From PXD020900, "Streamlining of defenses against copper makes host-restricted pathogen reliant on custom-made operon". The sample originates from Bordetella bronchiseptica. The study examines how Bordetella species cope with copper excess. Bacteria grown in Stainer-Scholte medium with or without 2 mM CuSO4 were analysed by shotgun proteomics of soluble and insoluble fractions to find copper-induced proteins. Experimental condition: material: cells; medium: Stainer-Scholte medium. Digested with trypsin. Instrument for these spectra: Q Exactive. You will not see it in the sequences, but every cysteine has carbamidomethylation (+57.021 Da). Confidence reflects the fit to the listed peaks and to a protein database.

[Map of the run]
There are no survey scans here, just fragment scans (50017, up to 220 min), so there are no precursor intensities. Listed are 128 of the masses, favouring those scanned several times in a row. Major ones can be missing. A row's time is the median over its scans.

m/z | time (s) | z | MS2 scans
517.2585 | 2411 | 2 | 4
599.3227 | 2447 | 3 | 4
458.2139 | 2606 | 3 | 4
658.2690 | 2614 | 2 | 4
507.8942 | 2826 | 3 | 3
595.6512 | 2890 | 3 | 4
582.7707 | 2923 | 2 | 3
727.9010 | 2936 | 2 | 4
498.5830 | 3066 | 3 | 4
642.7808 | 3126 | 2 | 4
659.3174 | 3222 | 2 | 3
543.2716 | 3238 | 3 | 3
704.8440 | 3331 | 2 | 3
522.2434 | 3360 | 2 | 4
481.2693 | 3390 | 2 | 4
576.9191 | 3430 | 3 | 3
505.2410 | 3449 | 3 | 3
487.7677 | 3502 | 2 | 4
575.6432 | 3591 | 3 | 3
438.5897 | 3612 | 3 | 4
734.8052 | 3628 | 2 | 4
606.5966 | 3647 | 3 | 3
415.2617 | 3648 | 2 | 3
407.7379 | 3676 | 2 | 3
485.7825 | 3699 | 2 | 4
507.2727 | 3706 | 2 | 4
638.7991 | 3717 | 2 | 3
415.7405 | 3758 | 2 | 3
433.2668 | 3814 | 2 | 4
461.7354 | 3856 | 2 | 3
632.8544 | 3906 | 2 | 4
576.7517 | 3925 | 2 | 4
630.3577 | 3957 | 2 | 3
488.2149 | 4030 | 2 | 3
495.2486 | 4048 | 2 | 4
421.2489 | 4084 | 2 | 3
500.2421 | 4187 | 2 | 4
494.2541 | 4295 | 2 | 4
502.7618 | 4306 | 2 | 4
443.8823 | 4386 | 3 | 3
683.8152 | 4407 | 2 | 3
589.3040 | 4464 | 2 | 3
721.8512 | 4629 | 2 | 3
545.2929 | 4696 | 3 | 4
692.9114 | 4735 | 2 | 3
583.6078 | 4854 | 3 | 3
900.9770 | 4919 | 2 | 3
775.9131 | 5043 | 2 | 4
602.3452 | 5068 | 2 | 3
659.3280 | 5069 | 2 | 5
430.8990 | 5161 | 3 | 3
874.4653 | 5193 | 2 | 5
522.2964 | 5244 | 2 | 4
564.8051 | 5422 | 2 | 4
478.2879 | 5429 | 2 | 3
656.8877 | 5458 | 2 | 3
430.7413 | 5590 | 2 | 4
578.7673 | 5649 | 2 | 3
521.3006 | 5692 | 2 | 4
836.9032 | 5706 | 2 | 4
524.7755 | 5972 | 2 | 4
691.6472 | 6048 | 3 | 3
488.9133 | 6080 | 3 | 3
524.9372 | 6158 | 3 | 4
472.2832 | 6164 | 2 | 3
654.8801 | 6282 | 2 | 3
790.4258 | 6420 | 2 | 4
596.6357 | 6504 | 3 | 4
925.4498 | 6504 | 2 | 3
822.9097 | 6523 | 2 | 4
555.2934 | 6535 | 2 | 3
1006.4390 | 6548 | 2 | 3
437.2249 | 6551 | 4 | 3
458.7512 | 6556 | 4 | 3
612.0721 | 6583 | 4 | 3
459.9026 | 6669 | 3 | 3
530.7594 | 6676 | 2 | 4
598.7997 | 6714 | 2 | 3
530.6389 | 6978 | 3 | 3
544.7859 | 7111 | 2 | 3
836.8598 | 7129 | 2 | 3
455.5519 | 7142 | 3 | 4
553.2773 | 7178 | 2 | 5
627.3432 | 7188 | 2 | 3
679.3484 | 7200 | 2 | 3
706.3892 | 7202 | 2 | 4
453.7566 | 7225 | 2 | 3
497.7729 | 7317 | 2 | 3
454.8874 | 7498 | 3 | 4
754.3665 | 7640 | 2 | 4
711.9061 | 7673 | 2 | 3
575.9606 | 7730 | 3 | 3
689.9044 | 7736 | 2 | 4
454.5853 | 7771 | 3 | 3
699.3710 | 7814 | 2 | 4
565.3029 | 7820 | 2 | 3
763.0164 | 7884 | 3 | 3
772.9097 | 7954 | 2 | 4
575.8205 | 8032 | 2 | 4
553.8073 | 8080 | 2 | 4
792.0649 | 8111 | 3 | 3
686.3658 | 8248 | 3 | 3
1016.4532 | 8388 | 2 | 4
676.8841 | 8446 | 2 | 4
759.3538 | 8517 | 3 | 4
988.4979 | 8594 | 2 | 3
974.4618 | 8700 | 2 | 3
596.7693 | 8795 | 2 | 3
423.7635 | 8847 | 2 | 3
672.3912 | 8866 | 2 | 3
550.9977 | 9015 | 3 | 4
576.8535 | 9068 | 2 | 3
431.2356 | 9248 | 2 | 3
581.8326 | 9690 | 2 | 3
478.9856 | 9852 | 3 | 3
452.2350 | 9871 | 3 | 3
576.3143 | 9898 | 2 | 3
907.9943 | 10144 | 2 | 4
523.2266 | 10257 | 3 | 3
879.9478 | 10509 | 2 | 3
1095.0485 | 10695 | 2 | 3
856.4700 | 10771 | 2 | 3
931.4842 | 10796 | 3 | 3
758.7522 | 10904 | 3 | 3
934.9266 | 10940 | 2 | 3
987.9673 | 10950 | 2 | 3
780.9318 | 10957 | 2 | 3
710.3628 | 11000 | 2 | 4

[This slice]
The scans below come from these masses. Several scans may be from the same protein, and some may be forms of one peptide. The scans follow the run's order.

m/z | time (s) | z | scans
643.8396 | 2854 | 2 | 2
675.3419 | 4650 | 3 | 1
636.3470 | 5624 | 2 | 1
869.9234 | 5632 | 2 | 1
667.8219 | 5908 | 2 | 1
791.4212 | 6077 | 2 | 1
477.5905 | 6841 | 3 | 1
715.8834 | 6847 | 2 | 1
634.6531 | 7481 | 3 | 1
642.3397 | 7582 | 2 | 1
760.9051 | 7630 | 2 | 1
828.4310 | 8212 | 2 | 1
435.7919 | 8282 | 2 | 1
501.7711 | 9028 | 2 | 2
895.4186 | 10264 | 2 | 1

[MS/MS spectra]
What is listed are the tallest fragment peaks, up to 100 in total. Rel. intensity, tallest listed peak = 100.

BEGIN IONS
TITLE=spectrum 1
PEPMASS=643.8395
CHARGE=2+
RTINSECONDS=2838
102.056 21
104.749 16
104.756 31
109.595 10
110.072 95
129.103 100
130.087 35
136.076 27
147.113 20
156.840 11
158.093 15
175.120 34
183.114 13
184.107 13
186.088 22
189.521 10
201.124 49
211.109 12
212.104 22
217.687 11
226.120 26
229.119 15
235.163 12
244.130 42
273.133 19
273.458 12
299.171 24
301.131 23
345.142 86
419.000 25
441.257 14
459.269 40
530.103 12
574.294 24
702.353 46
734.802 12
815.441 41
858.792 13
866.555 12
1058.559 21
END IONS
Shortlist:
* EVDKLQDQGVR, probability 0.99
Protein: Isoprenyl transferase (uppS, Q7WJ90)
Annotation:
mz,ion
102.056,a1
158.093,y1-NH3
175.120,y1
201.124,a2
211.109,b2-H2O
229.119,b2
441.257,y4-H2O
459.269,y4
574.294,y5
702.353,y6
815.441,y7
1058.559,y9

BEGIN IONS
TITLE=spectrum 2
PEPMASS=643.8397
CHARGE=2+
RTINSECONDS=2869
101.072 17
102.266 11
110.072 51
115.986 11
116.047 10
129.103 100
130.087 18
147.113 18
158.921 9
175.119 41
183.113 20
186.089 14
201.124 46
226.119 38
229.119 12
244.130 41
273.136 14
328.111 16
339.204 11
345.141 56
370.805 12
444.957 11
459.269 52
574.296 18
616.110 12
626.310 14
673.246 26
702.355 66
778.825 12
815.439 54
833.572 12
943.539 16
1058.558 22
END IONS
Same precursor as scan 1. The peaks in common include scan 1's b2, y1, y4, y5, y6, y7 and y9.
Shortlist:
* EVDKLQDQGVR, probability 0.99
Protein: Isoprenyl transferase (uppS, Q7WJ90)
Annotation:
mz,ion
101.072,immonium Q
175.119,y1
201.124,a2
229.119,b2
459.269,y4
574.296,y5
702.355,y6
815.439,y7
943.539,y8
1058.558,y9

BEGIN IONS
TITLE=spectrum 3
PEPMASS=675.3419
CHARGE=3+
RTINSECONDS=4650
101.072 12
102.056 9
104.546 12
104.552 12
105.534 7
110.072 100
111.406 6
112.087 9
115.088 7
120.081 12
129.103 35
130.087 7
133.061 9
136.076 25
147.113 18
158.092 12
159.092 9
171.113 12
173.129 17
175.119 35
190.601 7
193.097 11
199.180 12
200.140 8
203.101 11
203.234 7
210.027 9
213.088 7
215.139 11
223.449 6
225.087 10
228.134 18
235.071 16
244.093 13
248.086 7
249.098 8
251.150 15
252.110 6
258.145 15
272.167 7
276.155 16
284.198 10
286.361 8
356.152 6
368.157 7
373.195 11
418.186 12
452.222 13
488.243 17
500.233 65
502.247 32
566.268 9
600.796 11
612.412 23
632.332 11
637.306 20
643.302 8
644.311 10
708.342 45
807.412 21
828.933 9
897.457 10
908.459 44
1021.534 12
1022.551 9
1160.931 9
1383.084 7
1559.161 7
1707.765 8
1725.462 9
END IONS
Shortlist:
* TEHNDRLHLTVAANYGGR, probability 0.99
Protein: Isoprenyl transferase (uppS, Q7WJ90)
Annotation:
mz,ion
102.056,immonium E
110.072,immonium H
112.087,immonium R-NH3
136.076,immonium Y
158.092,y1-NH3
171.113,internal VA
175.119,y1
203.101,a2
213.088,b2-H2O
215.139,internal LT
251.150,internal LH
252.110,internal HN
368.157,b3
452.222,y4
566.268,y5
600.796,b10-NH3^2
637.306,y6
708.342,y7
807.412,y8
828.933,y15^2
897.457,y16^2
908.459,y9
1021.534,y10

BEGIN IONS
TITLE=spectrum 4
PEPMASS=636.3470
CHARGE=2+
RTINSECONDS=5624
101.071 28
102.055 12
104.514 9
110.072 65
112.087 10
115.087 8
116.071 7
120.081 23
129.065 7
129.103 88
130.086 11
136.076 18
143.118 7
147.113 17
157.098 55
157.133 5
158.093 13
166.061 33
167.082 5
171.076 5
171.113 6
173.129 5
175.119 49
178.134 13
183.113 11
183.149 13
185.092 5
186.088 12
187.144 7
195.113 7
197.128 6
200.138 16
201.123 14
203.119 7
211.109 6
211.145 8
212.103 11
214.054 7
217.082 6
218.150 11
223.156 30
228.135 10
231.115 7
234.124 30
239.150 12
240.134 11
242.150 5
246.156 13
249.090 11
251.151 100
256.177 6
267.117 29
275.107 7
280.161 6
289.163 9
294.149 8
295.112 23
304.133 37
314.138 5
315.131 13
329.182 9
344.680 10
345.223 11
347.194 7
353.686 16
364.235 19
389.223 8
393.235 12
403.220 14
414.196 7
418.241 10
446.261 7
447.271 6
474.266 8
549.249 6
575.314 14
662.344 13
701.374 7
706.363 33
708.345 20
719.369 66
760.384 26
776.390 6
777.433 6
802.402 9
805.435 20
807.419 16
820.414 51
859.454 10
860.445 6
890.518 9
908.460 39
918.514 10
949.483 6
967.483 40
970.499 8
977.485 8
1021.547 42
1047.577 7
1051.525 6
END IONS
Compared with scan 3, this peptide measures about 752.32 Da lighter. Shared peaks include scan 3's y1, y7, y8, y9 and y10.
Shortlist:
* LHLTVAANYGGR, probability 0.99
Protein: Isoprenyl transferase (uppS, Q7WJ90)
Annotation:
mz,ion
110.072,immonium H
112.087,immonium R-NH3
136.076,immonium Y
158.093,y1-NH3
175.119,y1
223.156,a2
242.150,internal VAA
251.151,b2
289.163,y3
364.235,b3
447.271,b4-H2O
708.345,y7
807.419,y8
908.460,y9
1021.547,y10
Another precursor seems to contribute: VRHPSEVLQVGQEVEAK, charge 3, m/z 635.68; its peaks: y1 147.113, y2 218.150, b2 256.177, y3 347.194, b3 393.235, y4 446.261, b6 706.363, y7 760.384, b7 805.435, y8 859.454, b8 918.514

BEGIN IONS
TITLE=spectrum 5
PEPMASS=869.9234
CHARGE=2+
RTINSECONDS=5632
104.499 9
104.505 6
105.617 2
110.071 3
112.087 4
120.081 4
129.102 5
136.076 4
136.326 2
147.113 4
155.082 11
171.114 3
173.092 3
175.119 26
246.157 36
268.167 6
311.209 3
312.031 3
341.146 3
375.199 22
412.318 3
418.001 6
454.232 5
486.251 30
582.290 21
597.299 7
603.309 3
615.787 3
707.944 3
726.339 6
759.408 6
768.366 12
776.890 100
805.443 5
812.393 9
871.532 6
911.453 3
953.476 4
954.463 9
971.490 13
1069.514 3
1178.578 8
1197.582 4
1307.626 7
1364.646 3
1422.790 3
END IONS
Shortlist:
* ADPGLAQDPDRIDEAR, probability 0.99
Protein: Isoprenyl transferase (uppS, Q7WJ90)
Annotation:
mz,ion
112.087,immonium R-NH3
155.082,internal PG
171.114,internal GL
175.119,y1
246.157,y2
268.167,internal PGL
341.146,b4
375.199,y3
454.232,b5
486.251,y8^2
582.290,internal PGLAQD
597.299,internal PDRID
603.309,y5
726.339,internal PDRIDE
759.408,y6
776.890,y14^2
953.476,y8-H2O
954.463,y8-NH3
971.490,y8
1364.646,b13

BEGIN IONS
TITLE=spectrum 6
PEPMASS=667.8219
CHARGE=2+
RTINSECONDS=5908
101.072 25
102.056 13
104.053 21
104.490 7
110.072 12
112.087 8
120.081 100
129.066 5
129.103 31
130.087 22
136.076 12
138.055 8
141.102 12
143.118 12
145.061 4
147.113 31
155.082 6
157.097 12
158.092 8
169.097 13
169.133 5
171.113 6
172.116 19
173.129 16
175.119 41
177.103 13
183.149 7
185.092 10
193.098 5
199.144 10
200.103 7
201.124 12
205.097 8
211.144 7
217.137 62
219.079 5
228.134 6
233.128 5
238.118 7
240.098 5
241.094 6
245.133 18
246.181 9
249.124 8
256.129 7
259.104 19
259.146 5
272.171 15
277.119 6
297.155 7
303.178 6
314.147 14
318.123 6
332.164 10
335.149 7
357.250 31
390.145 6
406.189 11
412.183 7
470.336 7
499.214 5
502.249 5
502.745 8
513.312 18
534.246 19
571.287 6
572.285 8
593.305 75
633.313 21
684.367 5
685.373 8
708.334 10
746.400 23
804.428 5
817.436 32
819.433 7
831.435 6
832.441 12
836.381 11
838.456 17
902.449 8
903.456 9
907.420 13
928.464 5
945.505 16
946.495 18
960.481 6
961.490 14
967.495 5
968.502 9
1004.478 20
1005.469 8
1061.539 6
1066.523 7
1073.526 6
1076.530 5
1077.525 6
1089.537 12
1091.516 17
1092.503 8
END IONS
Shortlist:
* GSNMQALVQACR, probability 0.99
Protein: Phosphoribosylglycinamide formyltransferase (purN, A0ABR4RC61)
Annotation:
mz,ion
101.072,immonium Q
104.053,immonium M
112.087,immonium R-NH3
145.061,b2
158.092,y1-NH3
175.119,y1
241.094,b3-H2O
259.104,b3
318.123,y2-NH3
335.149,y2
390.145,b4
406.189,y3
534.246,y4
633.313,y5
746.400,y6
817.436,y7
928.464,y8-NH3
945.505,y8
1076.530,y9
1077.525,y9 isotope
Another precursor seems to contribute: VAREDLFEQVK, charge 2, m/z 667.36; its peaks: y1 147.113, b2 171.113, y2 246.181, b5 571.287, b6 684.367, b7 831.435, b8 960.481

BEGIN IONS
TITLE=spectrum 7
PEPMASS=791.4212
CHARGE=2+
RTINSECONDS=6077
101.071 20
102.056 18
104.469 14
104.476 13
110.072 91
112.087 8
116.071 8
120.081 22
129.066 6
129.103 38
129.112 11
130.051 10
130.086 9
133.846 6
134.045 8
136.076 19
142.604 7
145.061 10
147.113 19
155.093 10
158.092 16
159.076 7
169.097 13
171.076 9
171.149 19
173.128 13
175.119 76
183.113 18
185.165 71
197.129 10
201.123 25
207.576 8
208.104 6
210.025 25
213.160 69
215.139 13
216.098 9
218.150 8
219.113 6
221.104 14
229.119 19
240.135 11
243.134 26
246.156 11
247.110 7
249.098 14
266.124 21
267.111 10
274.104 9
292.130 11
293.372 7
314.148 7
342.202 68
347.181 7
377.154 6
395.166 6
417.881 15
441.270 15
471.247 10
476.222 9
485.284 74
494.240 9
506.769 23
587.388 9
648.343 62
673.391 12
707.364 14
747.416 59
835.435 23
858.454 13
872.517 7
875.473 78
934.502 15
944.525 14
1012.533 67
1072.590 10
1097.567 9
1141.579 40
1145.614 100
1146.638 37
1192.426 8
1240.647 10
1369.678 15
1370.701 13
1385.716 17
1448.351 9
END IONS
Shortlist:
* VLEVEHQVYPAAAR, probability 0.99
Protein: Phosphoribosylglycinamide formyltransferase (purN, A0ABR4RC61)
Annotation:
mz,ion
101.071,immonium Q
102.056,immonium E
110.072,immonium H
112.087,immonium R-NH3
129.112,immonium R
136.076,immonium Y
158.092,y1-NH3
169.097,internal PA
175.119,y1
185.165,a2
201.123,internal EV-CO
213.160,b2
215.139,internal LE-CO
229.119,internal EV
240.135,internal PAA
243.134,internal LE
246.156,y2
249.098,internal EH-H2O
266.124,internal HQ
267.111,internal EH
342.202,b3
377.154,internal EHQ-H2O
395.166,internal EHQ
441.270,b4
471.247,internal LEVE
485.284,y5
494.240,internal VEHQ
506.769,y9^2
648.343,y6
707.364,b6
747.416,y7
835.435,b7
858.454,y8-NH3
875.473,y8
934.502,b8
1012.533,y9
1097.567,b9
1141.579,y10
1240.647,y11
1369.678,y12

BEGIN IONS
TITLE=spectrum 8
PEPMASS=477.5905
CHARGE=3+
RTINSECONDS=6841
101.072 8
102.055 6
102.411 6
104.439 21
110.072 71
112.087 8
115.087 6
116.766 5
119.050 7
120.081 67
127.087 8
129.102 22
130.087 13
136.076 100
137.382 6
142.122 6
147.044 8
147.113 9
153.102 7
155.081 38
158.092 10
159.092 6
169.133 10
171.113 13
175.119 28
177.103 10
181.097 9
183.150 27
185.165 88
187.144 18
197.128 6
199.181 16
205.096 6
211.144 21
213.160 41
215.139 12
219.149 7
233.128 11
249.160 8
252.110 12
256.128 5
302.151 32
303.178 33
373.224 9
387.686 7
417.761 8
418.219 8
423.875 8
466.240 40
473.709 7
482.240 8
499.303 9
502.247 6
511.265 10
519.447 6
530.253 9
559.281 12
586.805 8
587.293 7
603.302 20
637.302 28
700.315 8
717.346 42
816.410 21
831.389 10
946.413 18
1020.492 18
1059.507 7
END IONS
Shortlist:
* VLTPGFVNHYAGR, probability 0.99
Protein: Phosphoribosylglycinamide formyltransferase (purN, A0ABR4RC61)
Annotation:
mz,ion
110.072,immonium H
112.087,immonium R-NH3
120.081,immonium F
127.087,internal PG-CO
136.076,immonium Y
155.081,internal PG
158.092,y1-NH3
175.119,y1
177.103,internal GF-CO
185.165,a2
187.144,internal LT-CO
197.128,internal LT-H2O
205.096,internal GF
213.160,b2
215.139,internal LT
252.110,internal NH
256.128,internal TPG
302.151,y5^2
303.178,y3
466.240,y4
482.240,y8^2
502.247,y9-NH3^2
559.281,y10^2
603.302,y5
700.315,y6-NH3
717.346,y6
816.410,y7
1020.492,y9

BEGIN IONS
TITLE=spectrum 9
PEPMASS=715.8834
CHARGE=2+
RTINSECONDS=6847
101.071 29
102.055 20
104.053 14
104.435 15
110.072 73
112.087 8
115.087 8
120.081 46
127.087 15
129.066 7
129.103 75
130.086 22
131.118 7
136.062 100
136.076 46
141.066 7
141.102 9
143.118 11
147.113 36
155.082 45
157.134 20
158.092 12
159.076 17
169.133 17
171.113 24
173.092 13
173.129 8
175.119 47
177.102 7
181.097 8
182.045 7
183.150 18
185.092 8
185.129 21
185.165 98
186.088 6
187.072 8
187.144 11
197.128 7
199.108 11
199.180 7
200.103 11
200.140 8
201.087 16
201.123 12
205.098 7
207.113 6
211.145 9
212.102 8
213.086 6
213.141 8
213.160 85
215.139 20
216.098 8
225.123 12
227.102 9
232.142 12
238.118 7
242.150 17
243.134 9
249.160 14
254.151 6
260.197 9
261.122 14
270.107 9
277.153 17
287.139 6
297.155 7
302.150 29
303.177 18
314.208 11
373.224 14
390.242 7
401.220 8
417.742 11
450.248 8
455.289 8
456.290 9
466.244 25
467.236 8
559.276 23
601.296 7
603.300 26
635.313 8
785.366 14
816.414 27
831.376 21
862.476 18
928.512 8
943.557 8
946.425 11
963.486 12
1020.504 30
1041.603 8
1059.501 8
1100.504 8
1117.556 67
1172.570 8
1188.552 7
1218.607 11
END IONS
Same neutral mass as scan 8, in a different charge state and at about the same time. The peaks in common include scan 8's b2, y1, y3, y4, y5, y7, y9 and y10^2.
Shortlist:
* VLTPGFVNHYAGR, probability 0.99
Protein: Phosphoribosylglycinamide formyltransferase (purN, A0ABR4RC61)
Annotation:
mz,ion
110.072,immonium H
112.087,immonium R-NH3
120.081,immonium F
136.076,immonium Y
158.092,y1-NH3
175.119,y1
185.165,a2
213.160,b2
232.142,y2
302.150,internal PGF
303.177,y3
314.208,b3
401.220,internal PGFV
466.244,y4
559.276,y10^2
601.296,y11-NH3^2
603.300,y5
816.414,y7
963.486,y8
1020.504,y9
1117.556,y10
1218.607,y11

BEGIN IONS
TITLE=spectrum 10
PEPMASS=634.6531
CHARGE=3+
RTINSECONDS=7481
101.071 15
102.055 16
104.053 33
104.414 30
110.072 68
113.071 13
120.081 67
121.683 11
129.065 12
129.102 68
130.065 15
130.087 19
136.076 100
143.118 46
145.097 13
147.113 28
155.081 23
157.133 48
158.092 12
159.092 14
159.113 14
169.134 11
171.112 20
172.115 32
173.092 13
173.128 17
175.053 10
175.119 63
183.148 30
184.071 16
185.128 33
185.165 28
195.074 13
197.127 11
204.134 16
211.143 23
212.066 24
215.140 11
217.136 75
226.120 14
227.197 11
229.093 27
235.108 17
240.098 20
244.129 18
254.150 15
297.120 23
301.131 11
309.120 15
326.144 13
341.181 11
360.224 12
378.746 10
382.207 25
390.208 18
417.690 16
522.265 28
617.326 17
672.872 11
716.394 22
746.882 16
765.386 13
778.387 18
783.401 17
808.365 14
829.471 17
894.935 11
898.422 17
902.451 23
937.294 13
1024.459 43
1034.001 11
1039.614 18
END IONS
Shortlist:
* (pyro)-QQGIATAALYHKDYPSR, probability 0.60
Protein: Phosphoribosylglycinamide formyltransferase (purN, A0ABR4RC61), if the peptide is right
Annotation:
mz,ion
101.071,immonium Q
110.072,immonium H
136.076,immonium Y
158.092,y1-NH3
175.119,y1
226.120,internal ATA-H2O
240.098,b2
244.129,internal ATA
297.120,b3
522.265,y4
746.882,y13^2
765.386,y6
902.451,y7

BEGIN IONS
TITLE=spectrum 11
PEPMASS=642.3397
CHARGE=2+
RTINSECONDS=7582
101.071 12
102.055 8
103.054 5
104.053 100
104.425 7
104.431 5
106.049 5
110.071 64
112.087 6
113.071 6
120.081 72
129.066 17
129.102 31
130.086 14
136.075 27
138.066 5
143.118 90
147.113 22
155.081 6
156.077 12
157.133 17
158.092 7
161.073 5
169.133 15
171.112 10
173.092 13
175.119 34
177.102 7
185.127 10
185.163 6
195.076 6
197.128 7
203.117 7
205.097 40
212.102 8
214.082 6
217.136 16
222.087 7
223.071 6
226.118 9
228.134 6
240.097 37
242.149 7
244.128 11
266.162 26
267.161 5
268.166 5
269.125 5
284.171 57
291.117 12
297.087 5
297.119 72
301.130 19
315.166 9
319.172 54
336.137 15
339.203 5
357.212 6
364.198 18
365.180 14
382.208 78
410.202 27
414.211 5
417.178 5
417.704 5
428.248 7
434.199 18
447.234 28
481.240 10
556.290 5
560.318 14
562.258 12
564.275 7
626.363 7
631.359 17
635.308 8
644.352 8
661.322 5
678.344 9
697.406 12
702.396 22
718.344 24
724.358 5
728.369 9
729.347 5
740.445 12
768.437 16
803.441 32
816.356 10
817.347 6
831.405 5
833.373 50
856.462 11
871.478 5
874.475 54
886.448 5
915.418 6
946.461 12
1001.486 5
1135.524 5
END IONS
Shortlist:
* (pyro)-QQGIATAALYHK, probability 0.99
Protein: Phosphoribosylglycinamide formyltransferase (purN, A0ABR4RC61)
Annotation:
mz,ion
101.071,immonium Q
110.071,immonium H
129.102,y1-H2O
130.086,y1-NH3
136.075,immonium Y
147.113,y1
212.102,a2
222.087,b2-H2O
223.071,b2-NH3
226.118,internal ATA-H2O
240.097,b2
242.149,internal GIA
244.128,internal ATA
266.162,y2-H2O
269.125,a3
284.171,y2
297.119,b3
315.166,internal ATAA
357.212,internal IATA
382.208,a4
410.202,b4
414.211,internal LYH
447.234,y3
481.240,b5
560.318,y4
564.275,b6-H2O
631.359,y5
635.308,b7-H2O
702.396,y6
724.358,b8
803.441,y7
856.462,y8-H2O
874.475,y8

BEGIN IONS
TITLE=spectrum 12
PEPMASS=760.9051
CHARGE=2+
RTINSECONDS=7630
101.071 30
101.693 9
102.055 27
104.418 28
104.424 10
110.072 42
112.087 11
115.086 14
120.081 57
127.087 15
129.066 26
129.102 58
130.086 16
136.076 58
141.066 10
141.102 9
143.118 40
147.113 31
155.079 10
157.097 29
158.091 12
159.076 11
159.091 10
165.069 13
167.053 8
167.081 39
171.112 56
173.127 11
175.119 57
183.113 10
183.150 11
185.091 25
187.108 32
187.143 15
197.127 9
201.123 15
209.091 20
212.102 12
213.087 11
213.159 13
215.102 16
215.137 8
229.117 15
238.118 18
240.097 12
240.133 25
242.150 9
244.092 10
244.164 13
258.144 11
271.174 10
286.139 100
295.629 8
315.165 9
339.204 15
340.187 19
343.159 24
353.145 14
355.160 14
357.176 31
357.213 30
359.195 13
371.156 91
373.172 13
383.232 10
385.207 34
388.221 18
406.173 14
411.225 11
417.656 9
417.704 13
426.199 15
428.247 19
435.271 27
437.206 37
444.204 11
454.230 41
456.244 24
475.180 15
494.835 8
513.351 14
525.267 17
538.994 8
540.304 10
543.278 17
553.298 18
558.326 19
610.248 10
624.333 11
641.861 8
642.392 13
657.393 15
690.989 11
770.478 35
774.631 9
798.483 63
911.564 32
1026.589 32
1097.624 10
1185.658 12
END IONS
Shortlist:
* (pyro)-QQPSADLGVERPLK, probability 0.90
Protein: CoA-transferase family III protein (L490_4599, A0ABR4RKD9)
Annotation:
mz,ion
101.071,immonium Q
102.055,immonium E
112.087,immonium R-NH3
129.102,y1-H2O
130.086,y1-NH3
147.113,y1
212.102,a2
240.097,b2
406.173,b4-H2O
513.351,y4
540.304,y10-H2O^2
610.248,b6
642.392,y5
798.483,y7
911.564,y8
1026.589,y9
1097.624,y10

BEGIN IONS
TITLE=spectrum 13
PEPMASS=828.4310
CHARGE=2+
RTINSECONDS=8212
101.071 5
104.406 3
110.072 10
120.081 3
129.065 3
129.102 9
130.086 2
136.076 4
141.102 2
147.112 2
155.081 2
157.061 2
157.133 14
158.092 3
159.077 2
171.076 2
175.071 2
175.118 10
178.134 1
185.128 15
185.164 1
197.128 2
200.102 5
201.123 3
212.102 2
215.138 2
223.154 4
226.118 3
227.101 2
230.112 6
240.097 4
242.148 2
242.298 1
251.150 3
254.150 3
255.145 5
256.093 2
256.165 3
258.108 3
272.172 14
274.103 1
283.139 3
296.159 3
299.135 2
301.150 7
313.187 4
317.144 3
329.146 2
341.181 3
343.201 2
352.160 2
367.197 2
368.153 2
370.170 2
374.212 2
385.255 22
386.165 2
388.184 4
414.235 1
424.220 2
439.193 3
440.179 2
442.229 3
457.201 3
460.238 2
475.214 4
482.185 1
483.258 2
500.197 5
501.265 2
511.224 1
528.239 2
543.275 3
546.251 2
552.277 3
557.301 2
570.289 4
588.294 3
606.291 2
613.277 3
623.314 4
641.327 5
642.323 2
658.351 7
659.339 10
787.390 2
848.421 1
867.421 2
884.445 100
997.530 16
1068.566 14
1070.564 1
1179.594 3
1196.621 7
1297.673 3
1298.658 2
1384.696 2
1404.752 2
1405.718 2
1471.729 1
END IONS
Shortlist:
* ALSSTQAIPETGDIPR, probability 0.99
Protein: Isoprenyl transferase (uppS, Q7WJ90)
Annotation:
mz,ion
101.071,immonium Q
157.061,internal SS-H2O
157.133,a2
158.092,y1-NH3
159.077,internal TG
175.071,internal SS
175.118,y1
185.128,b2
200.102,internal QA
201.123,internal LS
212.102,internal TQ-H2O
227.101,internal PE
230.112,internal TQ
254.150,b3-H2O
255.145,y2-NH3
256.093,internal TGD-H2O
272.172,y2
274.103,internal TGD
283.139,internal TQA-H2O
299.135,internal STQ-H2O
301.150,internal TQA
313.187,internal QAI
317.144,internal STQ
341.181,b4-H2O
385.255,y3
388.184,internal STQA
414.235,internal TQAI
442.229,b5-H2O
460.238,b5
483.258,y4-NH3
500.197,internal PETGD
557.301,y5
570.289,b6-H2O
588.294,b6
613.277,internal PETGDI
641.327,b7-H2O
658.351,y6
659.339,b7
787.390,y7
867.421,y8-NH3
884.445,y8
997.530,y9
1068.566,y10
1179.594,y11-NH3
1196.621,y11
1297.673,y12
1384.696,b14
1471.729,y14

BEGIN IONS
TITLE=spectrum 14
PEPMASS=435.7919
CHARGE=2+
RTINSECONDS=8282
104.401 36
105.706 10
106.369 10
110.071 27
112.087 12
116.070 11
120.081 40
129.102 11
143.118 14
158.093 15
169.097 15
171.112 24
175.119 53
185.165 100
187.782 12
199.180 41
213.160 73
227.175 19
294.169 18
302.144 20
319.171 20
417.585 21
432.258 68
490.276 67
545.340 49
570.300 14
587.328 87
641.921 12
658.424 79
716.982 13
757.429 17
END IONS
Shortlist:
* LVILISGR, probability 0.99
Protein: Phosphoribosylglycinamide formyltransferase (purN, A0ABR4RC61)
Annotation:
mz,ion
112.087,immonium R-NH3
158.093,y1-NH3
175.119,y1
185.165,a2
199.180,internal IL-CO
213.160,b2
227.175,internal IL
302.144,y3-NH3
319.171,y3
432.258,y4
545.340,y5
658.424,y6

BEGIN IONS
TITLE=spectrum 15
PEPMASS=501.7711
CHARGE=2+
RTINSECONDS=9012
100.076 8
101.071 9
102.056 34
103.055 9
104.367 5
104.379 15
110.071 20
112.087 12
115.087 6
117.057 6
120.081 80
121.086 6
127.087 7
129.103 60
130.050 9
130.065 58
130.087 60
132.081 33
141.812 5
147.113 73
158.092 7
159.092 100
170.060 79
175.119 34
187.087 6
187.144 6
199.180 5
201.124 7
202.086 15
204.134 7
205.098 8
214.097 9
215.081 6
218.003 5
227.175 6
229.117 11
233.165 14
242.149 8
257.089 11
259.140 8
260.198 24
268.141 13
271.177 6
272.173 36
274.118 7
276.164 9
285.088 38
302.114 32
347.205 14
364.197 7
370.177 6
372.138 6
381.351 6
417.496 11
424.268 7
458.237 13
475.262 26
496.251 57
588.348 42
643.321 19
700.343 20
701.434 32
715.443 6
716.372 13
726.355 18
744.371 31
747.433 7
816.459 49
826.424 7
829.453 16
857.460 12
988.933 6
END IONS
Shortlist:
* WDILQATR, probability 0.99
Protein: Isoprenyl transferase (uppS, Q7WJ90)
Annotation:
mz,ion
101.071,immonium Q
112.087,immonium R-NH3
158.092,y1-NH3
159.092,immonium W
175.119,y1
259.140,y2-NH3
274.118,a2
276.164,y2
302.114,b2
347.205,y3
458.237,y4-NH3
475.262,y4
588.348,y5
701.434,y6
816.459,y7

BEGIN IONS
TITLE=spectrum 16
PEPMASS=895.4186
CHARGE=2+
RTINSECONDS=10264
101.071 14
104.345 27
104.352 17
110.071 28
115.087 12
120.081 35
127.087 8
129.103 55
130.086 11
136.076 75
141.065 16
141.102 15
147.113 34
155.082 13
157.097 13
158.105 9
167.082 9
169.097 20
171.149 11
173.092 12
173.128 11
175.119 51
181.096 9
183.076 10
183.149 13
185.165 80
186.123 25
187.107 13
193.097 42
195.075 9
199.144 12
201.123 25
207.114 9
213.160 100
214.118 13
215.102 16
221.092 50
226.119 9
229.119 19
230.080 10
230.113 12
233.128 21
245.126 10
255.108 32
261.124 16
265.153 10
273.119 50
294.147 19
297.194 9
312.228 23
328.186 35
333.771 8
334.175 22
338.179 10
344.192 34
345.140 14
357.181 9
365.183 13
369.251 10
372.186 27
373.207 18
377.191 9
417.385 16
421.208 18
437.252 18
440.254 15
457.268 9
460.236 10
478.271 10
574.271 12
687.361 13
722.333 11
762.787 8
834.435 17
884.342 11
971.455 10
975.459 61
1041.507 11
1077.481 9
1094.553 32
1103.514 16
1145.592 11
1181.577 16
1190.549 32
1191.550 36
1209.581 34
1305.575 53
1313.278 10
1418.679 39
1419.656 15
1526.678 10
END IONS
Shortlist:
* GTNVLDSGAPYYDVYR, probability 0.99
Protein: CoA-transferase family III protein (L490_4599, A0ABR4RKD9)
Annotation:
mz,ion
136.076,immonium Y
141.065,b2-H2O
175.119,y1
226.119,internal GAP
245.126,a3
255.108,b3-H2O
273.119,b3
328.186,internal VLD
338.179,y2
344.192,a4
372.186,b4
437.252,y3
975.459,y7
1103.514,y9
1190.549,y10
1191.550,y10 isotope
1305.575,y11
Another precursor seems to contribute: VLVVGNPANTNAYIAM(ox)K, charge 2, m/z 895.98; its peaks: y1 147.113, b2 213.160, y2 294.147, b3 312.228, y3 365.183, y4 478.271, y9 1041.507

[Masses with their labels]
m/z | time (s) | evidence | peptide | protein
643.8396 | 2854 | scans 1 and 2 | EVDKLQDQGVR | uppS
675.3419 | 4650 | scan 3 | TEHNDRLHLTVAANYGGR | uppS
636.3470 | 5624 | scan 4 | LHLTVAANYGGR | uppS
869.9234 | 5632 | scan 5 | ADPGLAQDPDRIDEAR | uppS
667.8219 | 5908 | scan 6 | GSNMQALVQACR | purN
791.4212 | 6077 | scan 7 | VLEVEHQVYPAAAR | purN
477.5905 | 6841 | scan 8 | VLTPGFVNHYAGR | purN
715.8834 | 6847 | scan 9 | VLTPGFVNHYAGR | purN
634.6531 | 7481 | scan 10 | (pyro)-QQGIATAALYHKDYPSR (uncertain) | purN, if the peptide is right
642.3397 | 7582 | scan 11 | (pyro)-QQGIATAALYHK | purN
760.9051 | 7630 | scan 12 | (pyro)-QQPSADLGVERPLK | CoA-transferase family III protein (A0ABR4RKD9)
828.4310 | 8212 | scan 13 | ALSSTQAIPETGDIPR | uppS
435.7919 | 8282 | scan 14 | LVILISGR | purN
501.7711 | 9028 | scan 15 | WDILQATR | uppS
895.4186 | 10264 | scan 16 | GTNVLDSGAPYYDVYR | CoA-transferase family III protein (A0ABR4RKD9)

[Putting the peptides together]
- Scans 1, 2, 3, 4, 5, 13 and 15: 6 peptides of Isoprenyl transferase (uppS, Q7WJ90). These scans cover residues 2-17, 94-104, 129-154 and 159-174 of its 254 residues.
- Scans 6, 7, 8, 9, 11 and 14: 5 peptides of Phosphoribosylglycinamide formyltransferase (purN, A0ABR4RC61). These scans cover residues 11-30, 56-67, 99-111 and 177-190 of its 220 residues. Scan 10 may belong here too.
- Scans 12 and 16: 2 peptides of CoA-transferase family III protein (L490_4599, A0ABR4RKD9). These scans cover residues 38-51 and 218-233 of its 381 residues.